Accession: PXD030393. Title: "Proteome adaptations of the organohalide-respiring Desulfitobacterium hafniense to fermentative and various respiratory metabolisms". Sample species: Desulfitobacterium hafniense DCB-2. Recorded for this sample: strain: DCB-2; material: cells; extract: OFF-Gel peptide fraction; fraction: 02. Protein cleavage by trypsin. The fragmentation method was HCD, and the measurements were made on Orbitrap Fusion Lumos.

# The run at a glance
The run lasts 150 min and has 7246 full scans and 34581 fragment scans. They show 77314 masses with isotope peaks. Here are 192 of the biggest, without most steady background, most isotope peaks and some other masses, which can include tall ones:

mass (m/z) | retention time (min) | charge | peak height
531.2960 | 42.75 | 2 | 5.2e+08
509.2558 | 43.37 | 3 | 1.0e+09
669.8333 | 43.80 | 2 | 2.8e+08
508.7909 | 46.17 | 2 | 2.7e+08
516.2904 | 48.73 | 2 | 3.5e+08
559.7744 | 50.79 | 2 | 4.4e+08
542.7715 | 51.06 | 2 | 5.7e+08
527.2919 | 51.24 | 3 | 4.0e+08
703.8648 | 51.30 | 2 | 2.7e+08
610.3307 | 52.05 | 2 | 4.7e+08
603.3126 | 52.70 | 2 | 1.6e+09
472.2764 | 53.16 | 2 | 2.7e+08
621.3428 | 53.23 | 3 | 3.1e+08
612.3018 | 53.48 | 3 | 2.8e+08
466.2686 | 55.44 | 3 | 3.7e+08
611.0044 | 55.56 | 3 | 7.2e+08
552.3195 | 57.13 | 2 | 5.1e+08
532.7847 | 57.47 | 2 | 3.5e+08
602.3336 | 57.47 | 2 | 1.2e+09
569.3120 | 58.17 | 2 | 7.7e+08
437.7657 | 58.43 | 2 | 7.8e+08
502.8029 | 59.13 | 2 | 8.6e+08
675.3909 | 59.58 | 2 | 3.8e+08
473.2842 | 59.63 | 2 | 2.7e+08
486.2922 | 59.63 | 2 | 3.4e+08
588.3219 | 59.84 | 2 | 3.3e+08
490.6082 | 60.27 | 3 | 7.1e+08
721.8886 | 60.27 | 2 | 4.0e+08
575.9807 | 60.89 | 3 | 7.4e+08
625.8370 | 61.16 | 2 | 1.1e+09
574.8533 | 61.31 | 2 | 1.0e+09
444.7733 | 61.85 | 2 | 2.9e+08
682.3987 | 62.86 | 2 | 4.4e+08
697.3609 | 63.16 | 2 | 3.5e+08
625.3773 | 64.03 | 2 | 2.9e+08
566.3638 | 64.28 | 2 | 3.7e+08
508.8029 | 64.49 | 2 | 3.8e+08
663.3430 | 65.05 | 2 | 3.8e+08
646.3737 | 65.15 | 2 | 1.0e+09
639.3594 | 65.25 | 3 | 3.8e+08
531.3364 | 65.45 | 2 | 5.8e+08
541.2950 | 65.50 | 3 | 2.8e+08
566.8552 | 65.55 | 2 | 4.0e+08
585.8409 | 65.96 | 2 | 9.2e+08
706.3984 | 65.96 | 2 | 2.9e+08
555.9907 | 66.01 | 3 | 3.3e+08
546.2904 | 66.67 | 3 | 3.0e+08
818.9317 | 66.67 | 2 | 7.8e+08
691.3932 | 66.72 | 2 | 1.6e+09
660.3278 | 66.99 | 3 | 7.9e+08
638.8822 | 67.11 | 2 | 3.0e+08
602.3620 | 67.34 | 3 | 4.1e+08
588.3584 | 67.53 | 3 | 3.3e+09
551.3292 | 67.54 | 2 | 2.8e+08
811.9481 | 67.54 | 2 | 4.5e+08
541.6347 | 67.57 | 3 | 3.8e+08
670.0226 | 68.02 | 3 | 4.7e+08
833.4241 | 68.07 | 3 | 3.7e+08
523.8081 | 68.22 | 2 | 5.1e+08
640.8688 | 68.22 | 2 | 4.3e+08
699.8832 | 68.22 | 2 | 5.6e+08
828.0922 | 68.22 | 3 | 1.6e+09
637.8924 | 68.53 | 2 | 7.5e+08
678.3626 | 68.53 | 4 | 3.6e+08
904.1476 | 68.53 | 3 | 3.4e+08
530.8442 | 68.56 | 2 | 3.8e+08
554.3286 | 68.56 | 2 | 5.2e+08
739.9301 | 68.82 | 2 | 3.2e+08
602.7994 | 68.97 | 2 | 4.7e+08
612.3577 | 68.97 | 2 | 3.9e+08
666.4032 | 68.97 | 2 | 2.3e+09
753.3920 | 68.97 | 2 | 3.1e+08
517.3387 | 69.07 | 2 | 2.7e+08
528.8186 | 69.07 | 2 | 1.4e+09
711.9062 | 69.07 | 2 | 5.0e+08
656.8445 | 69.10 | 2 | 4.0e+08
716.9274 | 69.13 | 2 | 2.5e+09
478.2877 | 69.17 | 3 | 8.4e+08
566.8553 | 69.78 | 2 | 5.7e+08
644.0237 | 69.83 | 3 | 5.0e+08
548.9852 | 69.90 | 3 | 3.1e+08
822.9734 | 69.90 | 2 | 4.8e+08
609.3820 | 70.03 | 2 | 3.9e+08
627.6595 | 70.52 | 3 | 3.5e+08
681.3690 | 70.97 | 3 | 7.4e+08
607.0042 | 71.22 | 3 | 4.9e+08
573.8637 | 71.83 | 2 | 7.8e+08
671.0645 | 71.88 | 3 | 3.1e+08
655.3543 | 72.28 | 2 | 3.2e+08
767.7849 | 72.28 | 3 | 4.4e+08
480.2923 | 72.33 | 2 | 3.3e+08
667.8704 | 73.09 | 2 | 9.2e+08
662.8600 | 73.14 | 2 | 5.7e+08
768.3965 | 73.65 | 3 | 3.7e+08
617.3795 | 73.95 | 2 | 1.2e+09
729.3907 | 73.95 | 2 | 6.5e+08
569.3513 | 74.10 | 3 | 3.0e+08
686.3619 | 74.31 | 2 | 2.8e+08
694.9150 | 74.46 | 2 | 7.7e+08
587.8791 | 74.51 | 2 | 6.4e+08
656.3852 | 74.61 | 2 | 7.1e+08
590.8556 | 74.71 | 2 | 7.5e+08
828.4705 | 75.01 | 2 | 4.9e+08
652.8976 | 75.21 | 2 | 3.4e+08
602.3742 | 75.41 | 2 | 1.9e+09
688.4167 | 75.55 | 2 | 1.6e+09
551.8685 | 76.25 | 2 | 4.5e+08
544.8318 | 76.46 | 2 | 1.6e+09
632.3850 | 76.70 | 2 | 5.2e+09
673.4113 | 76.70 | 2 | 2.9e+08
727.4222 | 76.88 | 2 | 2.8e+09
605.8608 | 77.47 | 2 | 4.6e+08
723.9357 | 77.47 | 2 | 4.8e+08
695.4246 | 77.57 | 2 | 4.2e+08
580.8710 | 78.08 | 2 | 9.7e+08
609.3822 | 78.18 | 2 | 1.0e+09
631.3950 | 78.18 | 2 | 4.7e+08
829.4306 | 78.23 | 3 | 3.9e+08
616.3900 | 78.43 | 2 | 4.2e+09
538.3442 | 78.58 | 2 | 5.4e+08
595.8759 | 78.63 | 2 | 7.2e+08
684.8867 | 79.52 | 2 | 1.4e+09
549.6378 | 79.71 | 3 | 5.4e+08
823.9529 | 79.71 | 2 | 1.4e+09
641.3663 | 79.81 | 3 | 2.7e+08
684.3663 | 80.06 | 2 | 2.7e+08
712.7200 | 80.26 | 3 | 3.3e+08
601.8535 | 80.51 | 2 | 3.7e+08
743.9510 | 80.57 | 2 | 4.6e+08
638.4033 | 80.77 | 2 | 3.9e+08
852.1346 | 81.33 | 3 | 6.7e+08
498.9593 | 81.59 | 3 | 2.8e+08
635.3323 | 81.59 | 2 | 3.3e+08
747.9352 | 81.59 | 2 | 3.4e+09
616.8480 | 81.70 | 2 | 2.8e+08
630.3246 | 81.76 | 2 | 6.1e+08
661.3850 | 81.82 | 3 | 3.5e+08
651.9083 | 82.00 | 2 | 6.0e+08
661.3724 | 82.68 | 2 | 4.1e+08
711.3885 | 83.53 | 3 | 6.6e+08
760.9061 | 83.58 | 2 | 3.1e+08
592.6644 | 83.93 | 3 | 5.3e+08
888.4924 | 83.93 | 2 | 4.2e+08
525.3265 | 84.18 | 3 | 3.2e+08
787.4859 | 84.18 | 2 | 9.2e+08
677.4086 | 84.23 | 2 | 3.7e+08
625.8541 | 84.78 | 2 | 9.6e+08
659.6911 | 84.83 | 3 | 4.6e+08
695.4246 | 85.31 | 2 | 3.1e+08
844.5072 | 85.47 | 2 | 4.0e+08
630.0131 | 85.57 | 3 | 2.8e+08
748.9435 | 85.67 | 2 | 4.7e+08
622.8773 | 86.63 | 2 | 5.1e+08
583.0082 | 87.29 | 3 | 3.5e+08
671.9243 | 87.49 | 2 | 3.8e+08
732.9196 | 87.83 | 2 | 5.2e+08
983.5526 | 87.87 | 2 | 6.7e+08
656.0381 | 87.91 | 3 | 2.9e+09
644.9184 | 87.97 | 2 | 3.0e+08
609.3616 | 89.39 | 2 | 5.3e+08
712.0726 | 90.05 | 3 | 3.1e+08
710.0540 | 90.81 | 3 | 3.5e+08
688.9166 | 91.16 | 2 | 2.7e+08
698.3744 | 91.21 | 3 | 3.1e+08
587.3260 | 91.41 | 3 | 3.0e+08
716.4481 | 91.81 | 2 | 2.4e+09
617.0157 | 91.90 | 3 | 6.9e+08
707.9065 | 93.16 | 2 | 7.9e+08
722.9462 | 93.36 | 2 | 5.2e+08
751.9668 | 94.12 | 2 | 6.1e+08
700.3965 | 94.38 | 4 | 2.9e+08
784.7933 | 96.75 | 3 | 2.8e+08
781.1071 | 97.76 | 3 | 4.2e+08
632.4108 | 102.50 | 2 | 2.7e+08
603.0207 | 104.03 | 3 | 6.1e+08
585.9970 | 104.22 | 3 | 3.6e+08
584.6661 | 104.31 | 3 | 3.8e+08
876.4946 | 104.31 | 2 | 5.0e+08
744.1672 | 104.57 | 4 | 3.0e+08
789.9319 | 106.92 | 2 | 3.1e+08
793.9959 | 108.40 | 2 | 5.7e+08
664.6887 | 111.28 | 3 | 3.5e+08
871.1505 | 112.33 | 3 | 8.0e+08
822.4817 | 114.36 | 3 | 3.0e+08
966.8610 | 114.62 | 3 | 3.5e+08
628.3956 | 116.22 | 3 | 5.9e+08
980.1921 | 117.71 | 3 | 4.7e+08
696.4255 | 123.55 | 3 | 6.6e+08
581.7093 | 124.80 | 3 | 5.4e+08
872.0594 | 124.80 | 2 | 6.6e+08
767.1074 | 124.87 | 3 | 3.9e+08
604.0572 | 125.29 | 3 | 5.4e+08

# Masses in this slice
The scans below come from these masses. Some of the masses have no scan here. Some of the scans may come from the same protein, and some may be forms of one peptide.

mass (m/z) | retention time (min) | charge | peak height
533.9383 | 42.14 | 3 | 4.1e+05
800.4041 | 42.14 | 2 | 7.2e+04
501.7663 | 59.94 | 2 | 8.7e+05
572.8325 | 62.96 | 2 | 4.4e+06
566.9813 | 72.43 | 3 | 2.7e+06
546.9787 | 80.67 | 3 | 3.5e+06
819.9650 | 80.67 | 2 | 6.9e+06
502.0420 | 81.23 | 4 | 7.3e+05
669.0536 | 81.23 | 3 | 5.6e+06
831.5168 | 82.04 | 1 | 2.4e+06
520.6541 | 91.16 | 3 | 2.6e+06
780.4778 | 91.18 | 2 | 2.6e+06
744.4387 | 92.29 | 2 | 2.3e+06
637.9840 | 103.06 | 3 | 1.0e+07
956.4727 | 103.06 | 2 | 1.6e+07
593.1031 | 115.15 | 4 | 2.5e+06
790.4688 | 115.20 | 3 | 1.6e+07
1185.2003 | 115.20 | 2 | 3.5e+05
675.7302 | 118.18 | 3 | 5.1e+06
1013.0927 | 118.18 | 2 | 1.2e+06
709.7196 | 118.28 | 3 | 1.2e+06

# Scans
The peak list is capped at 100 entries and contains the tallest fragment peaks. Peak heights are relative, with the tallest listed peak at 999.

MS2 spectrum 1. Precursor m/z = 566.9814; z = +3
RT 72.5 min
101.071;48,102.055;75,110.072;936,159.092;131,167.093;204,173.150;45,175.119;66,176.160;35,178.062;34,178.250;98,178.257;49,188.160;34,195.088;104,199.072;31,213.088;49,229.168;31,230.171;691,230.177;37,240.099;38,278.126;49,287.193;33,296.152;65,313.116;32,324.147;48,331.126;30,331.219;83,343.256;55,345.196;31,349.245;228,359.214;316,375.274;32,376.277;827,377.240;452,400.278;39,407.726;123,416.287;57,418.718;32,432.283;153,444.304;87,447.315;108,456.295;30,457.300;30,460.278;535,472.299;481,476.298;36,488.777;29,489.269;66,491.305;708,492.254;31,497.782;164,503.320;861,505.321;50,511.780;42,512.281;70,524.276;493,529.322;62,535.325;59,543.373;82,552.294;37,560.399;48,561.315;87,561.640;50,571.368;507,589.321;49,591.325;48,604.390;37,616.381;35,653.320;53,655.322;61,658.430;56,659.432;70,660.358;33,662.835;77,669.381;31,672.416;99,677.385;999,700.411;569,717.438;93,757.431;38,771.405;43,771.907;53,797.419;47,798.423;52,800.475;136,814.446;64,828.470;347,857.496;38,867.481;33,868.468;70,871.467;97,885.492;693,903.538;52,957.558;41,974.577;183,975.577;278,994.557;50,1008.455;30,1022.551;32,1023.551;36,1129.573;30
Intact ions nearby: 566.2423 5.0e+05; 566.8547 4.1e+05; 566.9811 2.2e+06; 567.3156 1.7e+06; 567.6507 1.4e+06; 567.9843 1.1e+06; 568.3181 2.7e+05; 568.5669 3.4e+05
Proposed sequence: [+229.1629]-ELVEQGHWDK[+229.1629] 0.99
Protein: PAS modulated sigma54 specific transcriptional regulator, Fis family (Dhaf_0604, B8FV24)
Matched peaks: 677.385 y3; 110.072 immonium H; 376.277 y1; 491.305 y2; 885.492 b6; 230.171 tag ion; 700.411 b4; 571.368 b3; 472.299 b2; 828.470 b5; 359.214 b1; 167.093 internal GH-CO; 800.475 a5; 159.092 immonium W; 407.726 y4²⁺; 195.088 internal GH; 672.416 a4; 871.467 y5; 444.304 a2; 331.219 a1; 543.373 a3; 102.055 immonium E; 868.468 b6-NH3; 296.152 internal HW-CO; 814.446 y4; 994.557 a7; 101.071 immonium Q; 324.147 internal HW; 797.419 y4-NH3; 511.780 b7²⁺; 857.496 a6; 1023.551 b7+i; 660.358 y3-NH3; 867.481 b6-H2O; 1022.551 b7

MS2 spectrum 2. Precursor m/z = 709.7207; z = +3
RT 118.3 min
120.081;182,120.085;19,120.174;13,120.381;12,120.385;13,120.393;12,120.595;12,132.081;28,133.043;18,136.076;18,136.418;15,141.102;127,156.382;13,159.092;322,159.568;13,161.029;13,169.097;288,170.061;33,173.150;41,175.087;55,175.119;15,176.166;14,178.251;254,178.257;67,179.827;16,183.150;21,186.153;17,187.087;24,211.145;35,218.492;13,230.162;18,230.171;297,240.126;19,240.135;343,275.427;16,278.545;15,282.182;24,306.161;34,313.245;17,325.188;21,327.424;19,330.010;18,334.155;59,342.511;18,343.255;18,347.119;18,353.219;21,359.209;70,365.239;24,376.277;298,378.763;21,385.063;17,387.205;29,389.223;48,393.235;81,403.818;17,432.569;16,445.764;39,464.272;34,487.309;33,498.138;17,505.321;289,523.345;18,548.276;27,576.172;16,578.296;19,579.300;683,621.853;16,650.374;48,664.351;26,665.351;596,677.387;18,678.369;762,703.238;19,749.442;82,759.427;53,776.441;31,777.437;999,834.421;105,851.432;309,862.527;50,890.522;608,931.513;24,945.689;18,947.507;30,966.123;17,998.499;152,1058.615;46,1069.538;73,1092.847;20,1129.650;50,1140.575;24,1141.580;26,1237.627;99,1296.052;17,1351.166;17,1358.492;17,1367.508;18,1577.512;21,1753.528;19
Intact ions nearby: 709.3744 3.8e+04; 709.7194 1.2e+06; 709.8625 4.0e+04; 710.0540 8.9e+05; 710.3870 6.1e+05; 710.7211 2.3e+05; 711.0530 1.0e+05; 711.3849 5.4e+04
Proposed sequence: [+229.1629]-YADVVLPAAFWC[+57.0215]EK[+229.1629] 0.99
Protein: Nitrate reductase (napA, B8G227)
Matched peaks: 777.437 b5; 678.369 b4; 579.300 b3; 890.522 b6; 665.351 y3; 240.135 internal PAA; 159.092 immonium W; 851.432 y4; 376.277 y1; 230.171 tag ion; 505.321 y2; 169.097 internal PA; 120.081 immonium F; 998.499 y5; 141.102 internal PA-CO; 1237.627 y8; 749.442 a5; 393.235 b1; 1069.538 y6; 334.155 internal FW; 759.427 b5-H2O; 862.527 a6; 1129.650 b9; 650.374 a4; 1058.615 b8; 211.145 internal LP; 306.161 internal FW-CO; 464.272 b2; 487.309 y2-H2O; 387.205 internal PAAF; 1141.580 y7+i; 282.182 internal LPA; 1140.575 y7; 365.239 a1; 353.219 internal LPAA; 183.150 internal LP-CO; 347.119 internal WC[+57.0215]; 133.043 immonium C(cam); 136.076 immonium Y

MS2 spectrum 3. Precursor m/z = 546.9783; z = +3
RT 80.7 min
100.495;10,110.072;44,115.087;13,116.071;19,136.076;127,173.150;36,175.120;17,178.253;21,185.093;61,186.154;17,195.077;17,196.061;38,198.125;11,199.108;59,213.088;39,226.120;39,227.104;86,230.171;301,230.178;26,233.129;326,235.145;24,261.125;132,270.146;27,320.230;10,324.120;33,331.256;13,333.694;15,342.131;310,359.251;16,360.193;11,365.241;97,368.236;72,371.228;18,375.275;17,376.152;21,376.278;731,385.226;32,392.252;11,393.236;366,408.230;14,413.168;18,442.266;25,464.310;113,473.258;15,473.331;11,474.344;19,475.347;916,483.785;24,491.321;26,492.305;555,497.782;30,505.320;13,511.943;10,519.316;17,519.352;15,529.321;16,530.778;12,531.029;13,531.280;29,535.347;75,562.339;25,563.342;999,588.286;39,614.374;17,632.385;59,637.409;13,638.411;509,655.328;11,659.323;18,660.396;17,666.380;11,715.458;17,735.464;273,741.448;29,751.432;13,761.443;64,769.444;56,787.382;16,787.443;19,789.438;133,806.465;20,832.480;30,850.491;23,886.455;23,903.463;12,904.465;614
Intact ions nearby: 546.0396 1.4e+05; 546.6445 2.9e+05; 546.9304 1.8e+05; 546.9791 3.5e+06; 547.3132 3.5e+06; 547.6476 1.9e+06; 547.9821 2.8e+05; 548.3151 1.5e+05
Proposed sequence: [+229.1629]-YVAPEDPYVK[+229.1629] 0.99
Protein: Nitrate reductase (napA, B8G227)
Matched peaks: 563.342 b3; 475.347 y2; 376.278 y1; 904.465 b6; 492.305 b2; 638.411 y3; 393.236 b1; 233.129 internal PY-CO; 342.131 internal PED; 230.171 tag ion; 735.464 y4; 789.438 b5; 261.125 internal PY; 136.076 immonium Y; 464.310 a2; 365.241 a1; 227.104 internal PE; 535.347 a3; 368.236 y4²⁺; 761.443 a5; 185.093 internal DP-CO; 199.108 internal PE-CO; 213.088 internal DP; 324.120 internal PED-H2O; 832.480 y5-H2O; 886.455 b6-H2O; 850.491 y5; 376.152 internal DPY; 413.168 internal APED; 660.396 b4; 359.251 y1-NH3; 360.193 internal PYV

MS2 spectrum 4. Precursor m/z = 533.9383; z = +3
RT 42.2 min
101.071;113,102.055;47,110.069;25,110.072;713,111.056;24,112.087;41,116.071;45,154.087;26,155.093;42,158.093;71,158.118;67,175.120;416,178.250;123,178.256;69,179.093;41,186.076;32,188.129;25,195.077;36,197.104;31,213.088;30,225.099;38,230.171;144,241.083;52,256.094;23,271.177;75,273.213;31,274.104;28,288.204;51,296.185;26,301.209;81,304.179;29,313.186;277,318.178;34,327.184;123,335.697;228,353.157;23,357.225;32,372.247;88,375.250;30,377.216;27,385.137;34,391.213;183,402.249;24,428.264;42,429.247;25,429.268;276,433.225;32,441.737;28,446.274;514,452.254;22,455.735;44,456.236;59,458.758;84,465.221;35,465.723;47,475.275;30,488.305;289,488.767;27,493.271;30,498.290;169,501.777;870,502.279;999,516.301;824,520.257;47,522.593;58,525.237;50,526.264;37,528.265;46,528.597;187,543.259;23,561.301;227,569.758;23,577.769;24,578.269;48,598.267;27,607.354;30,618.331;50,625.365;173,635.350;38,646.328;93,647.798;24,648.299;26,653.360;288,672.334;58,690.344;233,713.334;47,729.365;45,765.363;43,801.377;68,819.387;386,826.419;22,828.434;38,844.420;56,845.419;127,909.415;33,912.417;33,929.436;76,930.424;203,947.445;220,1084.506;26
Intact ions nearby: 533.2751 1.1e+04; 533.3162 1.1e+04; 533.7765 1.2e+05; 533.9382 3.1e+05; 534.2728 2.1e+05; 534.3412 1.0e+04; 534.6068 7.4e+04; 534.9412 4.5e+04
Proposed sequence: [+229.1629]-AAGSHQEEN[+0.9840]GTLR 0.99
Protein: PAS modulated sigma54 specific transcriptional regulator, Fis family (Dhaf_0604, B8FV24)
Matched peaks: 516.301 b4; 110.072 immonium H; 446.274 y4; 175.120 y1; 819.387 y7; 488.305 a4; 653.360 b5; 429.268 b3; 690.344 y6; 561.301 y5; 947.445 y8; 930.424 y8-NH3; 391.213 b6²⁺; 625.365 a5; 498.290 b4-H2O; 230.171 tag ion; 327.184 b5²⁺; 101.071 immonium Q; 372.247 b2; 301.209 b1; 929.436 y8-H2O; 271.177 y2-NH3; 158.093 y1-NH3; 801.377 y7-H2O; 672.334 y6-H2O; 288.204 y2; 102.055 immonium E; 520.257 b8²⁺; 528.265 p-NH3³⁺; 455.735 b7²⁺; 428.264 y4-H2O; 112.087 immonium R-NH3; 635.350 b5-H2O; 225.099 internal SH; 465.221 y8-H2O²⁺; 318.178 b5-H2O²⁺; 197.104 internal SH-CO; 273.213 a1; 274.104 internal N[+0.9840]GT; 1084.506 y9; 648.299 b11-H2O²⁺+i; 429.247 y4-NH3; 647.798 b11-H2O²⁺; 577.769 b9²⁺; 256.094 internal N[+0.9840]GT-H2O; 353.157 internal SHQ

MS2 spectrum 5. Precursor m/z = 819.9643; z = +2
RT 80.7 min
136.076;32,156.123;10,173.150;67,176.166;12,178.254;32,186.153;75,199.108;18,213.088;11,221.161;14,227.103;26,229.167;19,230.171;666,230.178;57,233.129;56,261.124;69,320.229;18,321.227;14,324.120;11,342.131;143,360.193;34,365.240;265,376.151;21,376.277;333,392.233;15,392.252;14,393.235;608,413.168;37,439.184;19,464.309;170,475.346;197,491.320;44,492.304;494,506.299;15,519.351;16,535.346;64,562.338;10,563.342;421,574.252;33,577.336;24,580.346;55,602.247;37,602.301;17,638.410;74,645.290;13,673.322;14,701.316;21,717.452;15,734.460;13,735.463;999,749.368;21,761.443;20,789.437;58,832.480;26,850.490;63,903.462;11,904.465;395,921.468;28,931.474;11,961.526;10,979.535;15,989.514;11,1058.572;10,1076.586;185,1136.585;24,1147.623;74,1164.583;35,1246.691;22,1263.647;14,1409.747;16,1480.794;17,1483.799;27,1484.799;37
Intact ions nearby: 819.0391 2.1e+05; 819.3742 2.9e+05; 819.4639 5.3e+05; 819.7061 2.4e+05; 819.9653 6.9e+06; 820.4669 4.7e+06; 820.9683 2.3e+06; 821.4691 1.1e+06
The same neutral mass as scan 3, at another charge and at about the same time. Shared peaks include that scan's b3, b5, b6, y1, y2, y3, y4 and y5.
Proposed sequence: [+229.1629]-YVAPEDPYVK[+229.1629] 0.99
Protein: Nitrate reductase (napA, B8G227)
Matched peaks: 735.463 y4; 230.171 tag ion; 393.235 b1; 492.304 b2; 563.342 b3; 904.465 b6; 376.277 y1; 365.240 a1; 475.346 y2; 1076.586 y7; 464.309 a2; 342.131 internal PED; 638.410 y3; 1147.623 y8; 261.124 internal PY; 535.346 a3; 850.490 y5; 789.437 b5; 233.129 internal PY-CO; 413.168 internal APED; 602.247 internal PEDPY; 1164.583 b8; 360.193 internal PYV; 136.076 immonium Y; 227.103 internal PE; 832.480 y5-H2O; 1136.585 a8; 1246.691 y9; 376.151 internal DPY; 701.316 internal PEDPYV; 761.443 a5; 439.184 internal PEDP; 199.108 internal PE-CO; 717.452 y4-H2O; 979.535 y6; 1263.647 b9; 213.088 internal DP; 324.120 internal PED-H2O; 961.526 y6-H2O; 1058.572 y7-H2O

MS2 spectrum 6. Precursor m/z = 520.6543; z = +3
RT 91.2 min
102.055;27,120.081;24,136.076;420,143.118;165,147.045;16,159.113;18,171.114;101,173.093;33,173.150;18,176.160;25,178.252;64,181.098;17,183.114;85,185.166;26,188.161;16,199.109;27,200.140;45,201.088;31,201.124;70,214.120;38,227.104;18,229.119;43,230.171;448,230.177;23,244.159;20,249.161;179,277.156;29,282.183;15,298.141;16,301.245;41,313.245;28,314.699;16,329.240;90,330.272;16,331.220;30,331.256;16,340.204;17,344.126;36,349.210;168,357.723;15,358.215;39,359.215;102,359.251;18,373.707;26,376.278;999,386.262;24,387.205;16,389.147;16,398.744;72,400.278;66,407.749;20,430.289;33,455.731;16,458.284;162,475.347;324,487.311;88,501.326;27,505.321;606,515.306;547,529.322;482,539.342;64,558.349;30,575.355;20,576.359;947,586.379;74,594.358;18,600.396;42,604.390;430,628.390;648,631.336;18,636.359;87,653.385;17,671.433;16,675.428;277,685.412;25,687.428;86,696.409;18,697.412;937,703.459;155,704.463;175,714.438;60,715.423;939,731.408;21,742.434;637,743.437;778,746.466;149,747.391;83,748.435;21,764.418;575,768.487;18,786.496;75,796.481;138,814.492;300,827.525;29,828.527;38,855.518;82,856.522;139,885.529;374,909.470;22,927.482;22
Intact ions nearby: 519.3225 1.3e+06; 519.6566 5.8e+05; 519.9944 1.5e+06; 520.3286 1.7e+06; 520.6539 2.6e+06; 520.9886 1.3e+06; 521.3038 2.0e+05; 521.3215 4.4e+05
Proposed sequence: [+229.1629]-VADLSVAVAEK[+229.1629] 0.99
Protein: ATP synthase subunit b (atpF, Q24MN7)
Matched peaks: 376.278 y1; 576.359 y3; 715.423 b5; 697.412 b5-H2O; 628.390 b4; 505.321 y2; 515.306 b3; 230.171 tag ion; 885.529 b7; 814.492 b6; 675.428 y4; 143.118 internal VA-CO; 746.466 y5; 796.481 b6-H2O; 171.114 internal VA; 329.240 b1; 487.311 a3; 687.428 a5; 183.114 internal LS-H2O; 786.496 a6; 201.124 internal LS; 400.278 b2; 229.119 internal DL; 600.396 a4; 301.245 a1; 173.093 internal AE-CO; 201.088 internal AE; 558.349 y3-H2O; 827.525 y6-H2O; 102.055 immonium E; 244.159 y2-H2O²⁺; 359.251 y1-NH3

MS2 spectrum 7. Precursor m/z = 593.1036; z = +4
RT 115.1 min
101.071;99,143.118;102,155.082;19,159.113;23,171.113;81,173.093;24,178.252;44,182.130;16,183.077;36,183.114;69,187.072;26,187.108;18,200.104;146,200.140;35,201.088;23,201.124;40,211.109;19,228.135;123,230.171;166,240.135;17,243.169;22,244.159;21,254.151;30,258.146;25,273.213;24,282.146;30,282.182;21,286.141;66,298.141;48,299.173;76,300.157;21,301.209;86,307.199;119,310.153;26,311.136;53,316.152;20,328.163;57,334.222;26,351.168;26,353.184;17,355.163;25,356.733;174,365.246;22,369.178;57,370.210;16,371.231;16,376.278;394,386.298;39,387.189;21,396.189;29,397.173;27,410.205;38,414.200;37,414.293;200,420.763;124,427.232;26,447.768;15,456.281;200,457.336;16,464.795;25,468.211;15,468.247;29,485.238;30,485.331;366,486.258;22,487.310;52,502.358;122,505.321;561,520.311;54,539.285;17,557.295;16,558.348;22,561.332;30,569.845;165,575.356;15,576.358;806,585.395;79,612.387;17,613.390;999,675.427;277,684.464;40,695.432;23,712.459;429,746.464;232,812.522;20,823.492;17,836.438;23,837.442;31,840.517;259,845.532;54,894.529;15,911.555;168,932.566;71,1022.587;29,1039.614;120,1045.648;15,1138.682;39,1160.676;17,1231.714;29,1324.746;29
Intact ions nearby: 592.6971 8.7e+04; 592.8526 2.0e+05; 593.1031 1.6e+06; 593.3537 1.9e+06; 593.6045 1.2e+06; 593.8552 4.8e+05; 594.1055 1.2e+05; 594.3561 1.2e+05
Compared with scan 6, the neutral mass is about 809.44 Da heavier. Recurring here: that scan's y1, y2, y3, y4 and y5. Moved by the same mass: that scan's b1 to 1138.682 (b9 here), b3 to 1324.746 (b11 here).
Proposed sequence: [+229.1629]-AIAQVQAQVADLSVAVAEK[+229.1629] 0.99
Protein: ATP synthase subunit b (atpF, Q24MN7)
Matched peaks: 613.390 b4; 576.358 y3; 505.321 y2; 712.459 b5; 376.278 y1; 485.331 b3; 675.427 y4; 840.517 b6; 746.464 y5; 414.293 b2; 911.555 b7; 230.171 tag ion; 200.104 internal AQ; 228.135 internal QV; 1039.614 b8; 143.118 internal VA-CO; 101.071 immonium Q; 301.209 b1; 171.113 internal VA; 585.395 a4; 299.173 internal AQV; 932.566 y7; 183.114 internal LS-H2O; 286.141 internal VAD; 328.163 internal QAQ; 845.532 y6; 487.310 y2-H2O; 298.141 internal DLS-H2O; 201.124 internal LS; 684.464 a5; 1138.682 b9; 386.298 a2; 414.200 internal QVAD; 183.077 internal AE-H2O; 200.140 internal QV-CO; 1231.714 y10; 1022.587 b8-NH3; 1324.746 b11; 427.232 internal AQVQ; 187.072 internal AD; 258.146 internal SVA; 273.213 a1; 173.093 internal AE-CO; 695.432 b5-NH3; 159.113 internal SV-CO; 201.088 internal AE; 558.348 y3-H2O; 244.159 y2-H2O²⁺; 300.157 internal ADL; 387.189 internal ADLS; 316.152 internal DLS; 812.522 a6; 187.108 internal SV; 1160.676 y9; 240.135 internal SVA-H2O; 823.492 b6-NH3; 371.231 internal LSVA; 457.336 a3; 370.210 internal AQVA; 894.529 b7-NH3; 1045.648 y8

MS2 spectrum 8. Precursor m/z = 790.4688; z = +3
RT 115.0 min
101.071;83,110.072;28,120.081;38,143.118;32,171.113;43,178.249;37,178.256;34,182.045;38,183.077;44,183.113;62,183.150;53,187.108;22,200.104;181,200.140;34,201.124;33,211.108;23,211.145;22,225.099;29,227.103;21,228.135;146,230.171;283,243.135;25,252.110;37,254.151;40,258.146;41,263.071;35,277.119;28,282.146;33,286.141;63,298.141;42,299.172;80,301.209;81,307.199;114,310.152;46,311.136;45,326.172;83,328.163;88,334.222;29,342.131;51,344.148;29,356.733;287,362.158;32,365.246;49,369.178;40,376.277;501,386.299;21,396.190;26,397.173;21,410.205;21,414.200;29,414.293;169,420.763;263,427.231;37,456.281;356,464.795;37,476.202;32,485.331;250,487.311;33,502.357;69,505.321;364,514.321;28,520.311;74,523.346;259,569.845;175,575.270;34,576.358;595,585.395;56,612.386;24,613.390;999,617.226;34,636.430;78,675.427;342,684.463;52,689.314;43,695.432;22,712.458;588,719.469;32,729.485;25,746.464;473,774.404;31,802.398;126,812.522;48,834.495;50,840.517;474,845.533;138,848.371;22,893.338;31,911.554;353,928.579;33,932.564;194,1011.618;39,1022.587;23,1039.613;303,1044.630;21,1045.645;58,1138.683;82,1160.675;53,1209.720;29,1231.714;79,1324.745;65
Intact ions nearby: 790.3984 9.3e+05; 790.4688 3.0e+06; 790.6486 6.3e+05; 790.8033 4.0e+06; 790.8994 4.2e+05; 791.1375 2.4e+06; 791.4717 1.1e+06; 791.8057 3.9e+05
The same neutral mass as scan 7, at another charge and at about the same time. Shared peaks include scan 7's y3, y4, y5, y6, y7, y8, y9 and y10.
Proposed sequence: [+229.1629]-AIAQVQAQVADLSVAVAEK[+229.1629] 0.99
Protein: ATP synthase subunit b (atpF, Q24MN7)
Matched peaks: 613.390 b4; 576.358 y3; 712.458 b5; 376.277 y1; 840.517 b6; 746.464 y5; 505.321 y2; 911.554 b7; 675.427 y4; 1039.613 b8; 230.171 tag ion; 485.331 b3; 932.564 y7; 200.104 internal AQ; 414.293 b2; 228.135 internal QV; 845.533 y6; 328.163 internal QAQ; 101.071 immonium Q; 1138.683 b9; 301.209 b1; 299.172 internal AQV; 1231.714 y10; 1324.745 b11; 286.141 internal VAD; 183.113 internal LS-H2O; 1045.645 y8; 585.395 a4; 1160.675 y9; 684.463 a5; 812.522 a6; 171.113 internal VA; 258.146 internal SVA; 1011.618 a8; 427.231 internal AQVQ; 200.140 internal QV-CO; 487.311 y2-H2O; 201.124 internal LS; 143.118 internal VA-CO; 414.200 internal QVAD; 1209.720 b10; 514.321 y8-H2O²⁺; 1022.587 b8-NH3; 187.108 internal SV; 695.432 b5-NH3; 386.299 a2

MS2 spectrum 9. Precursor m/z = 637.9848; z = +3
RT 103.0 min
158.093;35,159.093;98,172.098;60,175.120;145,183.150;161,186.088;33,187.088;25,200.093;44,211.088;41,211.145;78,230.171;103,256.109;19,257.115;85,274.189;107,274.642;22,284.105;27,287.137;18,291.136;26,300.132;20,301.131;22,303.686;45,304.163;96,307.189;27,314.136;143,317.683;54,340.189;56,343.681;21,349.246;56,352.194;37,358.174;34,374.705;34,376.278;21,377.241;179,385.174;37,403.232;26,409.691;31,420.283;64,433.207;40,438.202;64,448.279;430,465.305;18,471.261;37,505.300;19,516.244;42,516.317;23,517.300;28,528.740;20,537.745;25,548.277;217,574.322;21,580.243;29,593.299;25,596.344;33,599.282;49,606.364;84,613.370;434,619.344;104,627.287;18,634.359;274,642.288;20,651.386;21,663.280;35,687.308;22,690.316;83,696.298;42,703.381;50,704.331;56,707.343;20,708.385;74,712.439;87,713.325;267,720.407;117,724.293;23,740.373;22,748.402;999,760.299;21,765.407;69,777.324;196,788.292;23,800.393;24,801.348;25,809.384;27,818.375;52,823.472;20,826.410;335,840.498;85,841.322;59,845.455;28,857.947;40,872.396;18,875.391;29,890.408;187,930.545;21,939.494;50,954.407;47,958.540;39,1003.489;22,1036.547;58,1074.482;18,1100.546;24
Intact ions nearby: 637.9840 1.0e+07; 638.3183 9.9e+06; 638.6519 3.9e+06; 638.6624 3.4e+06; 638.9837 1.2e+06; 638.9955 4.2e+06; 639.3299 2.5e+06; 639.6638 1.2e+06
Proposed sequence: [+229.1629]-FAWNPLINM[+15.9949]M[+15.9949]EER 0.99
Protein: ATP synthase subunit b (atpF, Q24MN7)
Matched peaks: 748.402 b4; 448.279 b2; 634.359 b3; 777.324 y6-CH4SO; 890.408 y7-CH4SO; 377.241 b1; 175.120 y1; 720.407 a4; 230.171 tag ion; 159.093 immonium W; 304.163 y2; 606.364 a3; 420.283 a2; 841.322 y6; 349.246 a1; 954.407 y7; 516.244 y4-CH4SO; 433.207 y3; 958.540 b6; 158.093 y1-NH3; 663.280 y5-CH4SO; 580.243 y4; 845.455 b5; 1100.546 y9-CH4SO; 1003.489 y8-CH4SO; 930.545 a6; 287.137 y2-NH3

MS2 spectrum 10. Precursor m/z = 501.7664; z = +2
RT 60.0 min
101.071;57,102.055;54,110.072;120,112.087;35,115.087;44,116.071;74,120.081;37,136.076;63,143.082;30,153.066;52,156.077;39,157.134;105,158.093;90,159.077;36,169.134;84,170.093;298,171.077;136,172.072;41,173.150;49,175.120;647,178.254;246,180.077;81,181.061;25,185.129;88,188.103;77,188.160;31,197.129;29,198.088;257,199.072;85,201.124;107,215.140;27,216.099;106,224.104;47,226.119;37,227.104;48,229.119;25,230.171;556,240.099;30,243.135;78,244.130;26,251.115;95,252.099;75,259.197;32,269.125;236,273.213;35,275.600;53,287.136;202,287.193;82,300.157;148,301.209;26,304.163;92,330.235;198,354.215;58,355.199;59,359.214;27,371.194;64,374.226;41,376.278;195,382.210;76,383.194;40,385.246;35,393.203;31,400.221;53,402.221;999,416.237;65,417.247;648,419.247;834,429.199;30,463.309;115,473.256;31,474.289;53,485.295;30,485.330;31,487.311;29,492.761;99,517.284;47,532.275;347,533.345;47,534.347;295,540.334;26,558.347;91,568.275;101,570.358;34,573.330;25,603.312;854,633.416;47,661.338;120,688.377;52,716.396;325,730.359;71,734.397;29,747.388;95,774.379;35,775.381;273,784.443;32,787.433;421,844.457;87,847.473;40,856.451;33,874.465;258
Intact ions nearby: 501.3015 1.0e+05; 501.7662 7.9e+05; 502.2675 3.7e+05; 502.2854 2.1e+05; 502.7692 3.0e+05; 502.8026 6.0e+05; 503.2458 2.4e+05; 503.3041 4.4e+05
Proposed sequence: QSALADIER 0.99
Protein: ATP synthase subunit b (atpF, Q24MN7)
Matched peaks: 603.312 y5; 417.247 y3; 175.120 y1; 787.433 y7; 532.275 y4; 716.396 y6; 874.465 y8; 198.088 b2-H2O; 269.125 b3-H2O; 287.136 b3; 300.157 internal LAD; 216.099 b2; 568.275 b6-H2O; 492.761 p-H2O²⁺; 304.163 y2; 158.093 y1-NH3; 199.072 b2-NH3; 188.103 a2; 382.210 b4-H2O; 371.194 internal ALAD; 101.071 a1; 102.055 immonium E; 400.221 b4; 383.194 b4-NH3; 112.087 immonium R-NH3; 856.451 y8-H2O; 429.199 internal ADIE

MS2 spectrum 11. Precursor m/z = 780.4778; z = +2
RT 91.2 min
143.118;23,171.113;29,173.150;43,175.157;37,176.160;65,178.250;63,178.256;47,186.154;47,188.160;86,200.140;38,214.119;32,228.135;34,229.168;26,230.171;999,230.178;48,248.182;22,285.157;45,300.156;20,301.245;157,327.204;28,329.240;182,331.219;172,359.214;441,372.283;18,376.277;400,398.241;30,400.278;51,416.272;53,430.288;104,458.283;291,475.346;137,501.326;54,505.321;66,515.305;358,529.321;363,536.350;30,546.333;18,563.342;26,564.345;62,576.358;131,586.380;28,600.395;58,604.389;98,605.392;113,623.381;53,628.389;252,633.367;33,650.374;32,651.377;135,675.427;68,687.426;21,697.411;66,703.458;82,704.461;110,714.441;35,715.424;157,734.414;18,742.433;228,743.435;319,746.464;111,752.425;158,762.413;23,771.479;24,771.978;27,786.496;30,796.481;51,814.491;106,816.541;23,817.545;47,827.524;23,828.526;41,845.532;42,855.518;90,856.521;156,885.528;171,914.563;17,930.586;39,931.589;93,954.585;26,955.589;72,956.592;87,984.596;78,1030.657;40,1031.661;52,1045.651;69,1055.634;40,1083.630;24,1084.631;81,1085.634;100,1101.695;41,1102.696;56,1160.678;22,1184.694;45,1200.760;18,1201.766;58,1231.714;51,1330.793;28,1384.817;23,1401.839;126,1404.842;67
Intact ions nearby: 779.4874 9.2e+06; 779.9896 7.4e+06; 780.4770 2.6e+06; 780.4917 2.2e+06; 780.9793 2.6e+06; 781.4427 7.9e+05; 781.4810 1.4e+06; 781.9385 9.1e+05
Same neutral mass as scan 6, in a different charge state and at about the same time. The peaks in common include that scan's b5, b6, b7, y1, y2, y3, y4 and y5.
Proposed sequence: [+229.1629]-VADLSVAVAEK[+229.1629] 0.99
Protein: ATP synthase subunit b (atpF, Q24MN7)
Matched peaks: 230.171 tag ion; 376.277 y1; 515.305 b3; 628.389 b4; 329.240 b1; 885.528 b7; 301.245 a1; 715.424 b5; 576.358 y3; 746.464 y5; 814.491 b6; 984.596 b8; 1045.651 y8; 675.427 y4; 505.321 y2; 697.411 b5-H2O; 600.395 a4; 400.278 b2; 1231.714 y10; 796.481 b6-H2O; 845.532 y6; 1055.634 b9; 786.496 a6; 771.978 p-H2O²⁺+i; 771.479 p-H2O²⁺; 827.524 y6-H2O; 1160.678 y9; 687.426 a5; 300.156 internal ADL; 372.283 a2; 914.563 y7-H2O

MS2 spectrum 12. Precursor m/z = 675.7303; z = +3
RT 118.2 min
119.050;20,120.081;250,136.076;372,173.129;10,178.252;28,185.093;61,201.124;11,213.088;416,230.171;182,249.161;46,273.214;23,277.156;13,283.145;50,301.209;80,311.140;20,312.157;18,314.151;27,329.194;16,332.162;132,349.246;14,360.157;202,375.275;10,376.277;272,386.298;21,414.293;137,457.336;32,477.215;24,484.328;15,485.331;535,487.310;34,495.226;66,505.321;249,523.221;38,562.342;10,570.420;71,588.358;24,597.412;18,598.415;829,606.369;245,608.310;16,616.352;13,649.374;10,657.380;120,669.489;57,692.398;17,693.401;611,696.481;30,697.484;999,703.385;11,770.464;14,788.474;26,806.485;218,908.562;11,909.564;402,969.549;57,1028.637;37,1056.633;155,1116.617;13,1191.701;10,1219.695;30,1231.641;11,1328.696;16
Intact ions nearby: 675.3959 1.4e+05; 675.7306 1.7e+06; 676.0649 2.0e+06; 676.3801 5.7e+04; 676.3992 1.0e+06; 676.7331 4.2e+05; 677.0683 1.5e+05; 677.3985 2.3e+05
Proposed sequence: [+229.1629]-ALAIVPDFYLSTEK[+229.1629] 0.99
Protein: Homoserine kinase (thrB, B8FU92)
Matched peaks: 697.484 b5; 598.415 b4; 693.401 y4; 485.331 b3; 213.088 internal PD; 909.564 b7; 136.076 immonium Y; 376.277 y1; 120.081 immonium F; 505.321 y2; 606.369 y3; 806.485 y5; 360.157 internal PDF; 230.171 tag ion; 1056.633 b8; 414.293 b2; 301.209 b1; 570.420 a4; 185.093 internal PD-CO; 669.489 a5; 969.549 y6; 283.145 internal FY-CO; 249.161 internal YL-CO; 523.221 internal PDFY; 1028.637 a8; 487.310 y2-H2O; 457.336 a3; 1219.695 b9; 788.474 y5-H2O; 588.358 y3-H2O; 273.214 a1; 386.298 a2; 311.140 internal FY; 312.157 internal VPD; 1328.696 y9; 277.156 internal YL; 1116.617 y7; 1231.641 y8; 201.124 internal LS; 173.129 internal LS-CO; 1191.701 a9

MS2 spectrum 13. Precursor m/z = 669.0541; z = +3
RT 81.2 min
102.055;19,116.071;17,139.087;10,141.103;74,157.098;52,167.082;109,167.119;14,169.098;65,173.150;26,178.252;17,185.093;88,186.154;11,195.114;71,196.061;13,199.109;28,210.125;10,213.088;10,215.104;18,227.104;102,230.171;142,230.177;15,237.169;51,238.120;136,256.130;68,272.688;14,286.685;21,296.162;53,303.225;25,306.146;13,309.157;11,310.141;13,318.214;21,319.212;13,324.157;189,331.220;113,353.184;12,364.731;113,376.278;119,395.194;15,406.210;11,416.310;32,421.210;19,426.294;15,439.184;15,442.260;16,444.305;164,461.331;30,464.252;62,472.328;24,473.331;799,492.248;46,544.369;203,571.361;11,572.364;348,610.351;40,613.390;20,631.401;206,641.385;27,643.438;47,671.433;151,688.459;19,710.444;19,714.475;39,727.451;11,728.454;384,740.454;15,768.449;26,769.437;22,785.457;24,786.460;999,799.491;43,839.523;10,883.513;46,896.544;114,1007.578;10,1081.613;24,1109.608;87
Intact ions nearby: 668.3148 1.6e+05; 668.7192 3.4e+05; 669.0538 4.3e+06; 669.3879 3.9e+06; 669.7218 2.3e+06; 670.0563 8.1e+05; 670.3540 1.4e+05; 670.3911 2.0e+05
Proposed sequence: [+229.1629]-TIQVDPPEPAPSAPK[+229.1629] 0.99
Protein: Nitrate reductase (napA, B8G227)
Matched peaks: 786.460 b5; 473.331 y2; 728.454 y5; 572.364 b3; 631.401 y4; 544.369 y3; 324.157 internal PPE; 444.305 b2; 671.433 b4; 230.171 tag ion; 238.120 internal APS-H2O; 376.278 y1; 896.544 y7; 331.220 b1; 364.731 y5²⁺; 167.082 internal PS-H2O; 227.104 internal PE; 185.093 internal PS; 1109.608 b8; 141.103 internal PA-CO; 195.114 internal PP; 256.130 internal APS; 169.098 internal PA; 157.098 internal PS-CO; 237.169 y2²⁺; 643.438 a4; 492.248 internal PPEPA; 883.513 b6; 799.491 y6; 610.351 y10²⁺; 416.310 a2; 199.109 internal PE-CO; 768.449 b5-H2O; 303.225 a1; 1081.613 a8; 769.437 b5-NH3; 613.390 y4-H2O; 710.444 y5-H2O; 421.210 internal PPEP; 102.055 immonium E; 215.104 internal VD; 426.294 b2-H2O; 439.184 internal DPPE; 395.194 internal PEPA; 167.119 internal PP-CO; 272.688 y3²⁺; 310.141 internal DPP; 306.146 internal PPE-H2O; 353.184 internal PAPS; 1007.578 y8-H2O; 213.088 internal DP

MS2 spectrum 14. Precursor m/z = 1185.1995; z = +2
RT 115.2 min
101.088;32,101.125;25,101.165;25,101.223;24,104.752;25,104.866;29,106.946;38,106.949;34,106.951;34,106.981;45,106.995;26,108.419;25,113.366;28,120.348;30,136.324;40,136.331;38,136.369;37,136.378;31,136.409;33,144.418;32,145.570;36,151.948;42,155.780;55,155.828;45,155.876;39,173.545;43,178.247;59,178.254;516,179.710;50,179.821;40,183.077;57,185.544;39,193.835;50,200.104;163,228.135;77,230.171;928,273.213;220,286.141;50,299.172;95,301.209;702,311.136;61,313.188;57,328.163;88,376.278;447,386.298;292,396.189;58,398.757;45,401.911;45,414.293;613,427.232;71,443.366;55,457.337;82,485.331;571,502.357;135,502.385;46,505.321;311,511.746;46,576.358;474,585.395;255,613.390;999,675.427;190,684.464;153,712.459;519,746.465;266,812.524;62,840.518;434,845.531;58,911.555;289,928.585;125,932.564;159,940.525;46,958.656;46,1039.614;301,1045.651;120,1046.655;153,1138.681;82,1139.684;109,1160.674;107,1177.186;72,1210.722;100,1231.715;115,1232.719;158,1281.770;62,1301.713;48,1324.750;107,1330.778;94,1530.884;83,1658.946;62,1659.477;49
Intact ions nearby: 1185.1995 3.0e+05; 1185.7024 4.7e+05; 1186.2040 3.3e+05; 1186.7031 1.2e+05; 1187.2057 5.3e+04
The same neutral mass as scan 8, at another charge and at about the same time. Recurring here: that scan's y3, y4, y5, y6, y7, y8, y9 and y10.
Proposed sequence: [+229.1629]-AIAQVQAQVADLSVAVAEK[+229.1629] 0.99
Protein: ATP synthase subunit b (atpF, Q24MN7)
Matched peaks: 613.390 b4; 230.171 tag ion; 301.209 b1; 414.293 b2; 485.331 b3; 712.459 b5; 576.358 y3; 376.278 y1; 840.518 b6; 505.321 y2; 1039.614 b8; 386.298 a2; 911.555 b7; 746.465 y5; 585.395 a4; 273.213 a1; 675.427 y4; 200.104 internal AQ; 932.564 y7; 1232.719 y10+i; 684.464 a5; 1046.655 y8+i; 1045.651 y8; 1231.715 y10; 1139.684 b9+i; 1160.674 y9; 1324.750 b11; 299.172 internal AQV; 1330.778 y11; 328.163 internal QAQ; 457.337 a3; 1138.681 b9; 228.135 internal QV; 427.232 internal AQVQ; 812.524 a6; 845.531 y6; 313.188 internal IAQ; 286.141 internal VAD

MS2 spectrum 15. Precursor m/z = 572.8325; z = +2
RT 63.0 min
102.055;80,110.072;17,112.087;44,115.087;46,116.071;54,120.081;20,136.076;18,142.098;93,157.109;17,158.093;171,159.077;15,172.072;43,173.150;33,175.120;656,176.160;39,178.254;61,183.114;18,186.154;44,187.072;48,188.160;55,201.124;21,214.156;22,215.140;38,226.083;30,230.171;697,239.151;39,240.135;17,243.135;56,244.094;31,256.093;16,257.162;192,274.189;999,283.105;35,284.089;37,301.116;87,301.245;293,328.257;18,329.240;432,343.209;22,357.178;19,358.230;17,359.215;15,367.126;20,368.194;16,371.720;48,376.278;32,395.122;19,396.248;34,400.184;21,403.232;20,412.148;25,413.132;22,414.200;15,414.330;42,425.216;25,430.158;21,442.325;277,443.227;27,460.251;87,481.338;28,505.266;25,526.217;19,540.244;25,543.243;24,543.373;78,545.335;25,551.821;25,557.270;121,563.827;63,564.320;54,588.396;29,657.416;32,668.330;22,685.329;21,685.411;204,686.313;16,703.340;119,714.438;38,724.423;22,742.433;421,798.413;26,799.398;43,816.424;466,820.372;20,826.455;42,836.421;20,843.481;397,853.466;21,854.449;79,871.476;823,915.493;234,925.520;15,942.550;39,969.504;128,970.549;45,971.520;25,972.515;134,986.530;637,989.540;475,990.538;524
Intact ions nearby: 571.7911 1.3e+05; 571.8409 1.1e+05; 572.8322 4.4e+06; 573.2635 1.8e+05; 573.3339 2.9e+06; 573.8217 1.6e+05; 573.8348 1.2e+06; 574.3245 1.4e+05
Proposed sequence: [+229.1629]-VLENGEVR 0.99
Protein: PAS modulated sigma54 specific transcriptional regulator, Fis family (Dhaf_0604, B8FV24)
Matched peaks: 274.189 y2; 871.476 b6; 230.171 tag ion; 175.120 y1; 816.424 y7; 329.240 b1; 742.433 b5; 843.481 a6; 301.245 a1; 442.325 b2; 685.411 b4; 257.162 y2-NH3; 158.093 y1-NH3; 557.270 y5-NH3; 703.340 y6; 460.251 y4; 301.116 internal ENG; 102.055 immonium E; 854.449 b6-NH3; 543.373 a3; 563.827 p-H2O²⁺; 243.135 internal LE; 564.320 p-NH3²⁺; 187.072 internal GE; 970.549 b7; 112.087 immonium R-NH3; 172.072 internal NG; 799.398 y7-NH3; 414.330 a2; 942.550 a7; 215.140 internal LE-CO; 714.438 a5; 283.105 internal ENG-H2O; 657.416 a4; 244.094 internal EN; 226.083 internal EN-H2O; 443.227 y4-NH3; 798.413 y7-H2O; 724.423 b5-H2O; 400.184 internal NGEV; 685.329 y6-H2O; 430.158 internal ENGE; 853.466 b6-H2O; 403.232 y3; 357.178 internal LEN; 157.109 y1-H2O; 686.313 y6-NH3; 159.077 internal GE-CO; 414.200 internal LENG

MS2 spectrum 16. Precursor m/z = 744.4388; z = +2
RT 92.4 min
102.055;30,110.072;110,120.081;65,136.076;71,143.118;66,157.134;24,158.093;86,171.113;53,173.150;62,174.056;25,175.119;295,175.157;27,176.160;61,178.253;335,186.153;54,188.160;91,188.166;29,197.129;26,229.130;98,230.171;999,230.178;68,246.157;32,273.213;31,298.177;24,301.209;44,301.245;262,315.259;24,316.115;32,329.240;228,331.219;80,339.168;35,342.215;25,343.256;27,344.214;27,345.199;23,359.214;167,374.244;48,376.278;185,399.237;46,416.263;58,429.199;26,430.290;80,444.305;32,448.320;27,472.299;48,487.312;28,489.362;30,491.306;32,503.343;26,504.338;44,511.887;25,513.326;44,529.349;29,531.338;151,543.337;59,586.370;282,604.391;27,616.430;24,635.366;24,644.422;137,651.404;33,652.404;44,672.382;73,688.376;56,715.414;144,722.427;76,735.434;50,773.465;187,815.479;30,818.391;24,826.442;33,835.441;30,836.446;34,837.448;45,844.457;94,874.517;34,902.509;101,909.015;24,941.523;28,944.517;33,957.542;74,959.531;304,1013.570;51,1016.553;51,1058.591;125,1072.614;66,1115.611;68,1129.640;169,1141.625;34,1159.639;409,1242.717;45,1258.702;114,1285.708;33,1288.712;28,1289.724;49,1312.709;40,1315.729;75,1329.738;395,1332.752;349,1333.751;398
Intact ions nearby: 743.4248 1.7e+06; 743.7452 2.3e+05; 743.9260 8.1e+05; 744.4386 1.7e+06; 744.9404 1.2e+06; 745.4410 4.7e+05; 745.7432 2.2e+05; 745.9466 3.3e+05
Proposed sequence: [+229.1629]-VTTIEEGIGLAR 0.99
Protein: NADH:flavin oxidoreductase/NADH oxidase (Dhaf_1659, B8FPP1)
Matched peaks: 230.171 tag ion; 1159.639 y11; 959.531 b7; 175.119 y1; 586.370 y6; 301.245 a1; 329.240 b1; 773.465 b5; 1129.640 b9; 531.338 b3; 715.414 y7; 644.422 b4; 1058.591 y10; 902.509 b6; 229.130 y2-NH3; 844.457 y8; 158.093 y1-NH3; 430.290 b2; 957.542 y9; 143.118 internal GI-CO; 1072.614 b8; 416.263 y4; 171.113 internal GI; 735.434 p-H2O²⁺; 399.237 y4-NH3; 1242.717 b10; 513.326 b3-H2O; 874.517 a6; 1141.625 y11-H2O; 826.442 y8-H2O; 316.115 internal EEG; 246.157 y2; 102.055 immonium E; 529.349 y5; 941.523 b7-H2O; 429.199 internal IEEG; 503.343 a3; 342.215 y3-NH3; 616.430 a4

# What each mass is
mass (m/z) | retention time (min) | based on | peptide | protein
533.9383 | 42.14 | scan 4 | [+229.1629]-AAGSHQEEN[+0.9840]GTLR | PAS modulated sigma54 specific transcriptional regulator, Fis family (B8FV24)
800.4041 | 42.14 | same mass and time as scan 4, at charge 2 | [+229.1629]-AAGSHQEEN[+0.9840]GTLR | PAS modulated sigma54 specific transcriptional regulator, Fis family (B8FV24)
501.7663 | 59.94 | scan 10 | QSALADIER | atpF
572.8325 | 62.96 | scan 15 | [+229.1629]-VLENGEVR | PAS modulated sigma54 specific transcriptional regulator, Fis family (B8FV24)
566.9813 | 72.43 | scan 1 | [+229.1629]-ELVEQGHWDK[+229.1629] | PAS modulated sigma54 specific transcriptional regulator, Fis family (B8FV24)
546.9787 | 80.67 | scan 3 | [+229.1629]-YVAPEDPYVK[+229.1629] | napA
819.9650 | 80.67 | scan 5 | [+229.1629]-YVAPEDPYVK[+229.1629] | napA
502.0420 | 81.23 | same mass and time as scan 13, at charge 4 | [+229.1629]-TIQVDPPEPAPSAPK[+229.1629] | napA
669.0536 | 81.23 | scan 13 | [+229.1629]-TIQVDPPEPAPSAPK[+229.1629] | napA
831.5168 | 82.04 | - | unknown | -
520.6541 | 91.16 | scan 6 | [+229.1629]-VADLSVAVAEK[+229.1629] | atpF
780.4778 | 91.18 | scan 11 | [+229.1629]-VADLSVAVAEK[+229.1629] | atpF
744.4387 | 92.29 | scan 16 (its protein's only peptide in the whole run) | [+229.1629]-VTTIEEGIGLAR | NADH:flavin oxidoreductase/NADH oxidase (B8FPP1) (rests on one peptide)
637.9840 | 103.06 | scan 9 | [+229.1629]-FAWNPLINM[+15.9949]M[+15.9949]EER | atpF
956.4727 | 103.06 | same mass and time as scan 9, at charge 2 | [+229.1629]-FAWNPLINM[+15.9949]M[+15.9949]EER | atpF
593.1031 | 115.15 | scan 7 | [+229.1629]-AIAQVQAQVADLSVAVAEK[+229.1629] | atpF
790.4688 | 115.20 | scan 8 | [+229.1629]-AIAQVQAQVADLSVAVAEK[+229.1629] | atpF
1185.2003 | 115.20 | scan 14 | [+229.1629]-AIAQVQAQVADLSVAVAEK[+229.1629] | atpF
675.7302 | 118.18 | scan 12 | [+229.1629]-ALAIVPDFYLSTEK[+229.1629] | thrB
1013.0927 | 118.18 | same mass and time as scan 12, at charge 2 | [+229.1629]-ALAIVPDFYLSTEK[+229.1629] | thrB
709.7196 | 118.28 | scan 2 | [+229.1629]-YADVVLPAAFWC[+57.0215]EK[+229.1629] | napA

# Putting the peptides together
- Scans 1, 4 and 15: 3 peptides of PAS modulated sigma54 specific transcriptional regulator, Fis family (Dhaf_0604, B8FV24). These scans cover residues 59-68, 270-277 and 405-417 of its 476 residues.
- Scans 2, 3, 5 and 13: 3 peptides of Nitrate reductase (napA, B8G227). These scans cover residues 29-43, 493-506 and 602-611 of its 758 residues.
- Scans 6, 7, 8, 9, 10, 11 and 14: 4 peptides of ATP synthase subunit b (atpF, Q24MN7). These scans cover residues 27-39, 106-114 and 119-137 of its 164 residues.